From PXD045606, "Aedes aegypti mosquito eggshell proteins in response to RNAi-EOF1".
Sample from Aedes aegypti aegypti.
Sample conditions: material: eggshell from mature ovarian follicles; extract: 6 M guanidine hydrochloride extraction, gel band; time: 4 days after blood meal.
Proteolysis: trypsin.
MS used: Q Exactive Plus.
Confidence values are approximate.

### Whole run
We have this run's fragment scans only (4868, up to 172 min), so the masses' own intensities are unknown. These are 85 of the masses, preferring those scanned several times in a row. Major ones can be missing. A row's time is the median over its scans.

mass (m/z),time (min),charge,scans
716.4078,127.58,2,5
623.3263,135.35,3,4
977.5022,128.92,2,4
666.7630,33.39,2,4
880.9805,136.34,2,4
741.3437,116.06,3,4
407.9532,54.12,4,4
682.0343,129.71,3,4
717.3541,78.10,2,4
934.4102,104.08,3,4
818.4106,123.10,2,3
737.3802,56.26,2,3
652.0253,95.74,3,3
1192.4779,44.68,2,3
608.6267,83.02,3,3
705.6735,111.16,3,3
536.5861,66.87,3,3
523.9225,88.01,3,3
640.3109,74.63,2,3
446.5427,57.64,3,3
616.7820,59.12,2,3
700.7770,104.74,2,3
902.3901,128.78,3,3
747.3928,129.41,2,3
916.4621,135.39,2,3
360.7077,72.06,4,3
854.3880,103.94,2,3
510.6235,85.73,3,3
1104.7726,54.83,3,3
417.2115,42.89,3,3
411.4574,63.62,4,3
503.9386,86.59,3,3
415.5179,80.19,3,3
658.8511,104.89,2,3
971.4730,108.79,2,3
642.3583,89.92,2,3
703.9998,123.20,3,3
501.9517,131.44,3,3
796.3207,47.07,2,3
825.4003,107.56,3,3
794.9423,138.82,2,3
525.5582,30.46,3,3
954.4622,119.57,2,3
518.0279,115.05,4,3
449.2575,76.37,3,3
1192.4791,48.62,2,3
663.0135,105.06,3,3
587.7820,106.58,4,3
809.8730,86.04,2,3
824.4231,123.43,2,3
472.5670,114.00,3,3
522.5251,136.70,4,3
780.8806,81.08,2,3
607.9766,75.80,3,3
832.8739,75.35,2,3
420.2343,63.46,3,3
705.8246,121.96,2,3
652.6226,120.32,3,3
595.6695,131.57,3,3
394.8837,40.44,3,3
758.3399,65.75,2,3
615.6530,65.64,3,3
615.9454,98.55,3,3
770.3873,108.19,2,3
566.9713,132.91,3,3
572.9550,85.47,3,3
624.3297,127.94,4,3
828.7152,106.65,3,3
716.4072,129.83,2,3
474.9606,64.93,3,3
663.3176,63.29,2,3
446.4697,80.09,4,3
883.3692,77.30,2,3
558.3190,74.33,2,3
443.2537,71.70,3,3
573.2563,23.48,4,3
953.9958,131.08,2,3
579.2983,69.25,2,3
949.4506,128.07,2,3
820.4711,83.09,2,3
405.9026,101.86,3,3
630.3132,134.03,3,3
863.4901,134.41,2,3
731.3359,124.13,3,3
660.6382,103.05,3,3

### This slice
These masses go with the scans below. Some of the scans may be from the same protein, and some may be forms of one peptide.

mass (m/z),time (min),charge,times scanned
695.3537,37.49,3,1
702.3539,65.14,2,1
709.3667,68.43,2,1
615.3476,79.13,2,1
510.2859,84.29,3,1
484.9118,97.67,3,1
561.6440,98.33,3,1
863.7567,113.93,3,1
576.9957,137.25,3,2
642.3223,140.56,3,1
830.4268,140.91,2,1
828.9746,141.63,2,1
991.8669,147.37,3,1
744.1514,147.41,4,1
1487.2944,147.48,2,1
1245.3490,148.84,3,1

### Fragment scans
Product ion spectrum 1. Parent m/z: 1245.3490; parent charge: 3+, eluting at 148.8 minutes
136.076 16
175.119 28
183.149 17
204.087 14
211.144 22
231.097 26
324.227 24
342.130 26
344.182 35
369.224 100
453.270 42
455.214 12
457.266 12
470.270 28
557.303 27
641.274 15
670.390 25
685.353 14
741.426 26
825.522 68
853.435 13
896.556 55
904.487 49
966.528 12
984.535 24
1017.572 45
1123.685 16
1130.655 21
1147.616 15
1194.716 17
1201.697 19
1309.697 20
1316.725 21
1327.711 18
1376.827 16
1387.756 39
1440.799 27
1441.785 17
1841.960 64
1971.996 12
Identified fragments:
y1 +R 175.12
y3 +PP 369.22
y4 +T 470.27
y5 +S 557.30
y6 +L 670.39
y7 +A 741.43
y8 +Y 904.49
y9 +I 1017.57
y10 +I 1130.66
y11 +A 1201.70
y12 +D 1316.73
y13 +A 1387.76
y17 1841.96
y21++ 1147.62
b2 +TE 231.10
b3 +I 344.18
b4 +L 457.27
b13 1327.71
b14 +I 1440.80
b13-H2O 1309.70
internal-LP-CO 183.15
internal-LP 211.14
internal-ILP 324.23
internal-PED 342.13
internal-EILP 453.27
internal-PEDI 455.21
internal-PEDIAD 641.27
immonium Y 136.08
Leading candidate: TEILPASITSQSVIPLLEPEDIADAIIYALSTPPR, probability 90%
Protein: Uncharacterized protein (23687599, A0A1S4G5E5)

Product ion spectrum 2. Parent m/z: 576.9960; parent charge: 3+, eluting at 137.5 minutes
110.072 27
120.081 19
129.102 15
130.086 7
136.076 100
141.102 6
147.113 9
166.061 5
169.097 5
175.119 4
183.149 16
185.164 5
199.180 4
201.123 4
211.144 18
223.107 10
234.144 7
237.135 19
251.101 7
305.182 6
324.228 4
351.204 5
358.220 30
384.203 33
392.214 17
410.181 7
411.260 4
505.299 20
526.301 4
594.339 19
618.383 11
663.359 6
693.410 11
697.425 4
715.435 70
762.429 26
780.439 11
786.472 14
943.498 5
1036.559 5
Identified fragments:
y1 +K 147.11
y2 +S 234.14
y3 +A 305.18
y4 +S 392.21
y5 +L 505.30
y6 +L 618.38
y7 +P 715.44
y7++ 358.22
y8 +A 786.47
y10 +SY 1036.56
b2 +VH 237.14
b3 +F 384.20
b5 +PL 594.34
b6 +V 693.41
b7 +S 780.44
b8 +Y 943.50
y1-H2O 129.10
y1-NH3 130.09
y7-H2O 697.43
b7-H2O 762.43
internal-AP-CO 141.10
internal-AP 169.10
internal-PL-CO 183.15
internal-LS 201.12
internal-PL 211.14
internal-SY-CO 223.11
internal-SY 251.10
internal-PLL 324.23
internal-PLLS 411.26
immonium H 110.07
immonium F 120.08
immonium Y 136.08
Leading candidate: VHFPLVSYAPLLSASK, probability 99%
Protein: Tubulin alpha chain (110676106, A0A6I8U432)

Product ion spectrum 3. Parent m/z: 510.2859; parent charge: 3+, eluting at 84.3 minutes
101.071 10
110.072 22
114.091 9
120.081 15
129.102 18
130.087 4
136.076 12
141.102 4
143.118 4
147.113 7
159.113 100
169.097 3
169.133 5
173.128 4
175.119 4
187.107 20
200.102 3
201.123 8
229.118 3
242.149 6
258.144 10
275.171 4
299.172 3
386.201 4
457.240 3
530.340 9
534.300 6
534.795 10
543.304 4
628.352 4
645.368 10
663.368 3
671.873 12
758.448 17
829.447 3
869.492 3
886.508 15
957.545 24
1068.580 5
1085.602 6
Identified fragments:
y1 +K 147.11
y4 +NLR 530.34
y5 +D 645.37
y6 +L 758.45
y7 +Q 886.51
y8 +A 957.55
y9 +Q 1085.60
y9++ 543.30
y11++ +GL 628.35
y12++ +S 671.87
b2 +SV 187.11
y1-H2O 129.10
y1-NH3 130.09
y9-NH3 1068.58
y9-H2O++ 534.30
y9-NH3++ 534.80
b2-H2O 169.10
a2 159.11
internal-QA 200.10
internal-LD-CO 201.12
internal-LD 229.12
internal-LQ 242.15
internal-SGL 258.14
internal-GLQ 299.17
internal-SGLQ 386.20
immonium Q 101.07
Leading candidate: SVSGLQAQLDNLRK, probability 99%
Protein: AAEL001401-PA (AaeL_AAEL001401, A0A1S4EYN3)

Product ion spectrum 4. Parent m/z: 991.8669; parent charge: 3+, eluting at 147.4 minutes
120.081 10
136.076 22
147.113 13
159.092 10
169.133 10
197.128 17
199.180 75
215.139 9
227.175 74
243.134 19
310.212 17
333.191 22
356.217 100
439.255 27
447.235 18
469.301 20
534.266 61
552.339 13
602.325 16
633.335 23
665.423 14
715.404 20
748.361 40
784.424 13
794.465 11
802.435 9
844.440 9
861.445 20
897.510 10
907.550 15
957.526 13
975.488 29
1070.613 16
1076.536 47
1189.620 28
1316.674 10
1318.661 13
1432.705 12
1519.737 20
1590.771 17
Identified fragments:
y1 +K 147.11
y2 +W 333.19
y3 +N 447.24
y4 +S 534.27
y5 +V 633.34
y6 +D 748.36
y7 +L 861.45
y8 +N 975.49
y9 +T 1076.54
y10 +L 1189.62
y11 +E 1318.66
y12 +N 1432.71
y13 +S 1519.74
y14 +A 1590.77
b2 +II 227.18
b3 +E 356.22
b4 +L 469.30
b6 +PV 665.42
b8 +LE 907.55
b9 +Y 1070.61
a2 199.18
internal-PV-CO 169.13
internal-PV 197.13
internal-LT 215.14
internal-IE 243.13
internal-LPV 310.21
internal-ELPV 439.26
internal-PVLEYL 715.40
immonium Y 136.08
immonium W 159.09
Leading candidate: IIELPVLEYLSLASNELTNLDVSNWK, probability 99%
Protein: AAEL001401-PA (AaeL_AAEL001401, A0A1S4EYN3)

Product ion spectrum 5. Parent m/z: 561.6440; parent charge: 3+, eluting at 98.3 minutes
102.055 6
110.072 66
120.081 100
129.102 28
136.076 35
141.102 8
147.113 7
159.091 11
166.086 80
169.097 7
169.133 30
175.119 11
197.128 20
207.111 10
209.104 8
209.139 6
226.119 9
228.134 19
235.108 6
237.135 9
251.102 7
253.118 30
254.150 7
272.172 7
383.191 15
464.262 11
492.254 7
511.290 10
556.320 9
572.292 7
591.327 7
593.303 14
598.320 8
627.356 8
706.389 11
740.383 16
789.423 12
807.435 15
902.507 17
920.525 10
Identified fragments:
y1 +F 166.09
y2 +S 253.12
b2 +VQ 228.13
b4 +VH 464.26
b5 +E 593.30
b6 +L 706.39
b7 +T 807.44
b8 +I 920.53
y2-H2O 235.11
b7-H2O 789.42
b8-H2O 902.51
internal-PV-CO 169.13
internal-PV 197.13
internal-VH-CO 209.14
internal-VH 237.14
internal-PVG 254.15
internal-PVGE 383.19
immonium E 102.06
immonium H 110.07
immonium F 120.08
Leading candidate: VQVHELTIKPVGESF, probability 99%
Protein: Uncharacterized protein (23687599, A0A1S4G5E5)

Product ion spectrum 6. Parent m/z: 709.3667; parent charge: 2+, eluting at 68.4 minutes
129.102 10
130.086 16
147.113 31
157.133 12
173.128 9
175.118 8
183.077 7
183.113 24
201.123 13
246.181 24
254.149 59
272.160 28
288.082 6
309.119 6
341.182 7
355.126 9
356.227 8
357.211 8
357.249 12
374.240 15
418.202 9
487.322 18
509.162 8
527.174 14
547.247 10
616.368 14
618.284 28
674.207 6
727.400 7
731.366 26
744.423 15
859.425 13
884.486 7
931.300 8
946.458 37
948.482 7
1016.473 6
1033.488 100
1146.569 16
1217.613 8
Identified fragments:
y1 +R 175.12
y3 +NE 418.20
y4 +E 547.25
y5 +A 618.28
y6 +L 731.37
y7 +Q 859.43
y8 +S 946.46
y9 +S 1033.49
y10 +I 1146.57
y11 +A 1217.61
b2 +LS 201.12
b3 +A 272.16
b2-H2O 183.11
b3-H2O 254.15
a2 173.13
Leading candidate: LSAISSQLAENER, probability 99%
Protein: AAEL001401-PA (AaeL_AAEL001401, A0A1S4EYN3)

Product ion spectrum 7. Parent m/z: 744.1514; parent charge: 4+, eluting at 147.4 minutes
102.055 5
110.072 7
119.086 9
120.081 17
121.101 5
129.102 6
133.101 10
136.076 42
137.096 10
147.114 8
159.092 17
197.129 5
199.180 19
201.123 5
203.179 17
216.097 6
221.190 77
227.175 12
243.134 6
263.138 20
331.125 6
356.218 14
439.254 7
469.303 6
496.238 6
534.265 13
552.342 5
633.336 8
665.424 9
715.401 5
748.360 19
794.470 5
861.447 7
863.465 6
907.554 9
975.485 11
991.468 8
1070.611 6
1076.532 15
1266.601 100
The same neutral mass as scan 4, in a different charge state and at about the same time. Recurring here: that scan's b9, y1, y4, y5, y6, y7, y8 and y9.
Identified fragments:
y1 +K 147.11
y4 +SNW 534.27
y5 +V 633.34
y6 +D 748.36
y7 +L 861.45
y8 +N 975.49
y9 +T 1076.53
b2 +II 227.18
b3 +E 356.22
b4 +L 469.30
b6 +PV 665.42
b8 +LE 907.55
b9 +Y 1070.61
y1-H2O 129.10
a2 199.18
internal-SNE 331.13
internal-ELPV 439.25
internal-PVLEYL 715.40
immonium E 102.06
immonium Y 136.08
immonium W 159.09
Leading candidate: IIELPVLEYLSLASNELTNLDVSNWK, probability 99%
Protein: AAEL001401-PA (AaeL_AAEL001401, A0A1S4EYN3)

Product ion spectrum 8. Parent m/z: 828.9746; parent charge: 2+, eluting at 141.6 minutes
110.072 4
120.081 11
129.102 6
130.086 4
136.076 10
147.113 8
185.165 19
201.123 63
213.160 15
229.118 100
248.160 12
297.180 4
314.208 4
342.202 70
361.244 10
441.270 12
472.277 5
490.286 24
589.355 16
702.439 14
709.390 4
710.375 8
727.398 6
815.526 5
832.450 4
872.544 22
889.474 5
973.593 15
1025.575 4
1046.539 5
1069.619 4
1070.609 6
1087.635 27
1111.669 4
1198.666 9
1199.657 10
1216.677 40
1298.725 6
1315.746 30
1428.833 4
Identified fragments:
y1 +K 147.11
y2 +T 248.16
y3 +L 361.24
y4 +E 490.29
y5 +V 589.36
y6 +L 702.44
y7 +L 815.53
y8 +G 872.54
y9 +T 973.59
y10 +N 1087.64
y11 +E 1216.68
y12 +V 1315.75
y13 +I 1428.83
b2 +DI 229.12
b3 +I 342.20
b4 +V 441.27
y1-H2O 129.10
y1-NH3 130.09
y4-H2O 472.28
y10-H2O 1069.62
y10-NH3 1070.61
y11-H2O 1198.67
y11-NH3 1199.66
y12-NH3 1298.73
a2 201.12
a3 314.21
internal-IV-CO 185.17
internal-IV 213.16
Leading candidate: DIIVENTGLLVELTK, probability 99%
Protein: AAEL001401-PA (AaeL_AAEL001401, A0A1S4EYN3)

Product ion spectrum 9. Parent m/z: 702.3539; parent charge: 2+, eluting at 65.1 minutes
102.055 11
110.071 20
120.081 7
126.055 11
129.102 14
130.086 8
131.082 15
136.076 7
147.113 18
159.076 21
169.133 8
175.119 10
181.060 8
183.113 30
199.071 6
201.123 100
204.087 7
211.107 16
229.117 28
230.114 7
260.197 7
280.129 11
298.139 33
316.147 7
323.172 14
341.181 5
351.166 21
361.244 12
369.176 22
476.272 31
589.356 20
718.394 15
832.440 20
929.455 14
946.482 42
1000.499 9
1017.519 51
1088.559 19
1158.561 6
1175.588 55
Identified fragments:
y1 +K 147.11
y2 +L 260.20
y3 +T 361.24
y4 +D 476.27
y5 +I 589.36
y6 +E 718.39
y7 +N 832.44
y8 +N 946.48
y9 +A 1017.52
y10 +A 1088.56
y11 +S 1175.59
b2 +EV 229.12
b3 +S 316.15
y1-H2O 129.10
y1-NH3 130.09
y8-NH3 929.46
y9-NH3 1000.50
y11-NH3 1158.56
b2-H2O 211.11
b3-H2O 298.14
b4-H2O 369.18
a1 102.06
a2 201.12
internal-SA-CO 131.08
internal-SA 159.08
internal-SAA 230.11
Leading candidate: EVSAANNEIDTLK, probability 99%
Protein: AAEL001401-PA (AaeL_AAEL001401, A0A1S4EYN3)

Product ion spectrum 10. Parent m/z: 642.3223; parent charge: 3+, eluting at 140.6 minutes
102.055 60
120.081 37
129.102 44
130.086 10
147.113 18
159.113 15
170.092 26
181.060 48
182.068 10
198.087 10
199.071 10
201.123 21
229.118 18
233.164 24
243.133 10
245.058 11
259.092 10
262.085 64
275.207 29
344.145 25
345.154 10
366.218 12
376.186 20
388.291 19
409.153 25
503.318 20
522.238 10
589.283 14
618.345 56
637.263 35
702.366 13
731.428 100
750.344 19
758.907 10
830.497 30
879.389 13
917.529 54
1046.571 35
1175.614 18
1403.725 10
Identified fragments:
y1 +K 147.11
y2 +K 275.21
y3 +I 388.29
y4 +D 503.32
y5 +D 618.35
y6 +I 731.43
y6++ 366.22
y7 +V 830.50
y8 +S 917.53
y9 +E 1046.57
y10 +E 1175.61
y12 +DL 1403.73
y12++ 702.37
y13++ +L 758.91
b2 +NM[+15.9949] 262.09
b3 +F 409.15
b4 +L 522.24
b5 +D 637.26
b6 +L 750.34
b7 +E 879.39
y1-H2O 129.10
y1-NH3 130.09
b2-CH4SO 198.09
b2-NH3 245.06
b3-CH4SO 345.15
internal-LD-CO 201.12
internal-LD 229.12
internal-LE 243.13
internal-EE 259.09
internal-IDD 344.15
internal-FLD 376.19
immonium E 102.06
immonium F 120.08
Leading candidate: NM[+15.9949]FLDLEESVIDDIKK, probability 99%
Protein: Tubulin alpha chain (110676106, A0A6I8U432)

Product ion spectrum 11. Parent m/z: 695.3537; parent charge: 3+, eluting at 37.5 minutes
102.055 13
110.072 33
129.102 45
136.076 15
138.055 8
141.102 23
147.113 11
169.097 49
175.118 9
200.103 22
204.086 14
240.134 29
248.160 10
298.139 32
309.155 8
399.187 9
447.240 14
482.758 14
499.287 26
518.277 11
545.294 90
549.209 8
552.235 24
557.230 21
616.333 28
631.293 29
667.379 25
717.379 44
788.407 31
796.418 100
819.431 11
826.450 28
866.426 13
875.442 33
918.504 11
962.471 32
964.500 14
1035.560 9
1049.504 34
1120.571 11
Identified fragments:
y1 +K 147.11
y2 +T 248.16
y5 +PAE 545.29
y6 +A 616.33
y7 +T 717.38
y8 +A 788.41
y9 +S 875.44
y10 +S 962.47
y11 +S 1049.50
b5 499.29
b7 +PA 667.38
b8 +E 796.42
b9++ +P 447.24
b10 +A 964.50
b10++ 482.76
b11 +A 1035.56
b11++ 518.28
y1-H2O 129.10
internal-AP-CO 141.10
internal-AP 169.10
internal-APA 240.13
internal-PAE 298.14
internal-PAET 399.19
immonium E 102.06
Leading candidate: KPTTAPAEPAASSSATAPAETK, probability 99%
Protein: UV excision repair protein RAD23 (5573407, A0A1S4F0L4)

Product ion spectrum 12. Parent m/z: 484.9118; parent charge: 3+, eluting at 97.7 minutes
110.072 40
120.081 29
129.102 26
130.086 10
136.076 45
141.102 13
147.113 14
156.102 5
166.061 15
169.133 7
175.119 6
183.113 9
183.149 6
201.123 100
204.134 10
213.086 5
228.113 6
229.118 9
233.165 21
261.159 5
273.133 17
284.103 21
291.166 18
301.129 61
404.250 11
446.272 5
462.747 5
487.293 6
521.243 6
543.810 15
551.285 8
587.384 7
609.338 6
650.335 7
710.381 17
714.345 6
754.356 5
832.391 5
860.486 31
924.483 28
Identified fragments:
y1 +K 147.11
y2 +G 204.13
y3 +S 291.17
y4 +I 404.25
y5 +M[+15.9949] 551.29
y6 +Y 714.35
y8 +PL 924.48
y8++ 462.75
b2 +DL 229.12
y1-H2O 129.10
y1-NH3 130.09
y8-CH4SO 860.49
a2 201.12
internal-YH-CO 273.13
internal-YH 301.13
internal-PLYM[+15.9949] 521.24
immonium H 110.07
immonium Y 136.08
Leading candidate: DLYHPLYM[+15.9949]ISGK, probability 99%
Protein: Tubulin alpha chain (110676106, A0A6I8U432)

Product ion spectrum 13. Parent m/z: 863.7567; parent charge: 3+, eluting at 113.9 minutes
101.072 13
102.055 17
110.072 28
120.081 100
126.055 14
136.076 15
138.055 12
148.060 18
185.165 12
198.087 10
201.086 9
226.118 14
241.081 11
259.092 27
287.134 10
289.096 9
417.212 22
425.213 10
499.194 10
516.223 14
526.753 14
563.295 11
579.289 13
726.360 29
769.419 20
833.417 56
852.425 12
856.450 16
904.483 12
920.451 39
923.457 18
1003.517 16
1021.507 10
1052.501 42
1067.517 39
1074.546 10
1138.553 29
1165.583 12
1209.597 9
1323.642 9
Identified fragments:
y7 833.42
y7++ 417.21
y8 +S 920.45
y9 +F 1067.52
y10 +A 1138.55
y11 +A 1209.60
y12 +N 1323.64
b5 579.29
b8 +SSV 852.43
b9 +A 923.46
b10 +E 1052.50
b10++ 526.75
b11 +I 1165.58
b14++ +TNA 726.36
y7-CH4SO 769.42
y8-CH4SO 856.45
y9-CH4SO 1003.52
internal-AE 201.09
internal-PQ 226.12
internal-TNA 287.13
immonium Q 101.07
immonium E 102.06
immonium H 110.07
immonium F 120.08
Leading candidate: AQHELSSVAEITNAAFSPQNTM[+15.9949]VK, probability 90%
Protein: Tubulin alpha chain (110676106, A0A6I8U432)

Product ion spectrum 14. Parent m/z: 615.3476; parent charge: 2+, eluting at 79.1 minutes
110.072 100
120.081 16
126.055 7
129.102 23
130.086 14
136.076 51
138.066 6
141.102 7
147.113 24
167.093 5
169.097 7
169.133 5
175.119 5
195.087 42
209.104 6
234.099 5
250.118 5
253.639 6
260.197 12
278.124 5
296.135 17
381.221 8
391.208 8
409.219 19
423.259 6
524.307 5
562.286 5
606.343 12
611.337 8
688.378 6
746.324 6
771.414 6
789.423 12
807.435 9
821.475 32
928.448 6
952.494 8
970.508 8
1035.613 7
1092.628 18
Identified fragments:
y1 +K 147.11
y2 +L 260.20
y3 +Y 423.26
y4 +T 524.31
y5 +S 611.34
y7 +PL 821.48
y9 +TI 1035.61
y10 +G 1092.63
b2 +HG 195.09
b3 +T 296.14
b4 +I 409.22
b5++ +P 253.64
b8 +LST 807.44
y1-H2O 129.10
y1-NH3 130.09
b3-H2O 278.12
b4-H2O 391.21
b7-H2O 688.38
b8-H2O 789.42
b9-H2O 952.49
a2 167.09
a4 381.22
p-H2O++ 606.34
internal-PLSTY 562.29
immonium H 110.07
immonium Y 136.08
Leading candidate: HGTIPLSTYLK, probability 99%
Protein: Large ribosomal subunit protein eL21 (AaeL_AAEL007715, Q0IEY4)

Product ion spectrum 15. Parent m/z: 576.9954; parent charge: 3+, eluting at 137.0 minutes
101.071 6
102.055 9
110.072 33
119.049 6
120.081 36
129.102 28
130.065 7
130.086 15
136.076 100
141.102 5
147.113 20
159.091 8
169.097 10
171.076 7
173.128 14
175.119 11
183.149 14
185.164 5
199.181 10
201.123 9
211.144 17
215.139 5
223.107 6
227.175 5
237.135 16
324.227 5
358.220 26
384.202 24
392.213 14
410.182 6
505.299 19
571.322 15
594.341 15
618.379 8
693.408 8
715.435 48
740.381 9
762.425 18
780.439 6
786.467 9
The same precursor as scan 2. Recurring here: that scan's b7, y1, y4, y5, y6, y7, y7++ and y8.
Identified fragments:
y1 +K 147.11
y4 +SAS 392.21
y5 +L 505.30
y6 +L 618.38
y7 +P 715.44
y7++ 358.22
y8 +A 786.47
b2 +VH 237.14
b3 +F 384.20
b5 +PL 594.34
b6 +V 693.41
b7 +S 780.44
y1-H2O 129.10
y1-NH3 130.09
b7-H2O 762.43
p-NH3+++ 571.32
internal-AP-CO 141.10
internal-AP 169.10
internal-LS-CO 173.13
internal-PL-CO 183.15
internal-LL-CO 199.18
internal-LS 201.12
internal-PL 211.14
internal-LL 227.18
internal-PLL 324.23
immonium H 110.07
immonium F 120.08
immonium Y 136.08
Leading candidate: VHFPLVSYAPLLSASK, probability 99%
Protein: Tubulin alpha chain (110676106, A0A6I8U432)

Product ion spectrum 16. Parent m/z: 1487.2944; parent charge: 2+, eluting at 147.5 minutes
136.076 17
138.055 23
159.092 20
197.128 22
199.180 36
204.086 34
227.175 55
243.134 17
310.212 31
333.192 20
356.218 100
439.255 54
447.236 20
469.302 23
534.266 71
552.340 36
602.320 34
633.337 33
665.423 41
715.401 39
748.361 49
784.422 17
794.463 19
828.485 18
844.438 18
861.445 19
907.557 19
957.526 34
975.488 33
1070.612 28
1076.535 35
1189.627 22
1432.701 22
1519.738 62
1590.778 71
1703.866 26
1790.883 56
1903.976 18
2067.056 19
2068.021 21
Same neutral mass as scan 7, at another charge and at about the same time. Shared peaks include scan 7's b8, b9, y4, y5, y6, y7, y8 and y9.
Identified fragments:
y2 +WK 333.19
y3 +N 447.24
y4 +S 534.27
y5 +V 633.34
y6 +D 748.36
y7 +L 861.45
y8 +N 975.49
y9 +T 1076.54
y10 +L 1189.63
y12 +NE 1432.70
y13 +S 1519.74
y14 +A 1590.78
y15 +L 1703.87
y16 +S 1790.88
y17 +L 1903.98
y18 +Y 2067.06
b2 +II 227.18
b3 +E 356.22
b4 +L 469.30
b6 +PV 665.42
b8 +LE 907.56
b9 +Y 1070.61
a2 199.18
internal-PV 197.13
internal-IE 243.13
internal-LPV 310.21
internal-ELPV 439.26
internal-PVLEY 602.32
internal-PVLEYL 715.40
immonium Y 136.08
immonium W 159.09
Leading candidate: IIELPVLEYLSLASNELTNLDVSNWK, probability 99%
Protein: AAEL001401-PA (AaeL_AAEL001401, A0A1S4EYN3)

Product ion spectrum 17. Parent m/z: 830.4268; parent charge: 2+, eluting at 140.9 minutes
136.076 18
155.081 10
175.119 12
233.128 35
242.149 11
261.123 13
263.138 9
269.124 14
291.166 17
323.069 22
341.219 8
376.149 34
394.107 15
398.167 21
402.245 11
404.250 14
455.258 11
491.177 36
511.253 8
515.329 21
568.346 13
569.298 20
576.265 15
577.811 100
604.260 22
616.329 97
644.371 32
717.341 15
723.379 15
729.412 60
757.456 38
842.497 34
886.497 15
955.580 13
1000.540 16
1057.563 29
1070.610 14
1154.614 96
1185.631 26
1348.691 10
Identified fragments:
y3 +SGK 291.17
y4 +L 404.25
y6 +PD 616.33
y7 +L 729.41
y8 +I 842.50
y9 +L 955.58
y10 +D 1070.61
y11 +D 1185.63
y12 +Y 1348.69
y13++ +P 723.38
internal-DPY 376.15
internal-DPYD 491.18
internal-PYDDL 604.26
internal-PYDDLI 717.34
immonium Y 136.08
Leading candidate: VDPYDDLILPDLSGK, probability 99%
Protein: AAEL001401-PA (AaeL_AAEL001401, A0A1S4EYN3)

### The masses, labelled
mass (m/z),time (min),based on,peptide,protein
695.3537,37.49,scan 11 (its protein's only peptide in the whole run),KPTTAPAEPAASSSATAPAETK,UV excision repair protein RAD23 (A0A1S4F0L4) (rests on one peptide)
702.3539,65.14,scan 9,EVSAANNEIDTLK,AAEL001401-PA (A0A1S4EYN3)
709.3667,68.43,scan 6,LSAISSQLAENER,AAEL001401-PA (A0A1S4EYN3)
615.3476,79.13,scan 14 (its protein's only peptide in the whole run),HGTIPLSTYLK,Large ribosomal subunit protein eL21 (Q0IEY4) (rests on one peptide)
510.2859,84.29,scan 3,SVSGLQAQLDNLRK,AAEL001401-PA (A0A1S4EYN3)
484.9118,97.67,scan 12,DLYHPLYM[+15.9949]ISGK,Tubulin alpha chain (A0A6I8U432)
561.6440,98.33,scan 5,VQVHELTIKPVGESF,Uncharacterized protein (A0A1S4G5E5)
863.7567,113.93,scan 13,AQHELSSVAEITNAAFSPQNTM[+15.9949]VK,Tubulin alpha chain (A0A6I8U432)
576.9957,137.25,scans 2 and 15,VHFPLVSYAPLLSASK,Tubulin alpha chain (A0A6I8U432)
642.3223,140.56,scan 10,NM[+15.9949]FLDLEESVIDDIKK,Tubulin alpha chain (A0A6I8U432)
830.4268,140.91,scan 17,VDPYDDLILPDLSGK,AAEL001401-PA (A0A1S4EYN3)
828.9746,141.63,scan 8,DIIVENTGLLVELTK,AAEL001401-PA (A0A1S4EYN3)
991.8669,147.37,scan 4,IIELPVLEYLSLASNELTNLDVSNWK,AAEL001401-PA (A0A1S4EYN3)
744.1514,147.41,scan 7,IIELPVLEYLSLASNELTNLDVSNWK,AAEL001401-PA (A0A1S4EYN3)
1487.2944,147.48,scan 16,IIELPVLEYLSLASNELTNLDVSNWK,AAEL001401-PA (A0A1S4EYN3)
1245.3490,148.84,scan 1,TEILPASITSQSVIPLLEPEDIADAIIYALSTPPR,Uncharacterized protein (A0A1S4G5E5)

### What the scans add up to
- Scans 1 and 5: 2 peptides of Uncharacterized protein (23687599, A0A1S4G5E5). These scans cover residues 196-245 of its 245 residues.
- Scans 2, 10, 12, 13 and 15: 4 peptides of Tubulin alpha chain (110676106, A0A6I8U432). These scans cover residues 62-77, 82-93 and 262-301 of its 448 residues.
- Scans 3, 4, 6, 7, 8, 9, 16 and 17: 6 peptides of AAEL001401-PA (AaeL_AAEL001401, A0A1S4EYN3). These scans cover residues 42-56, 101-113, 185-210, 288-302, 375-387 and 409-422 of its 431 residues.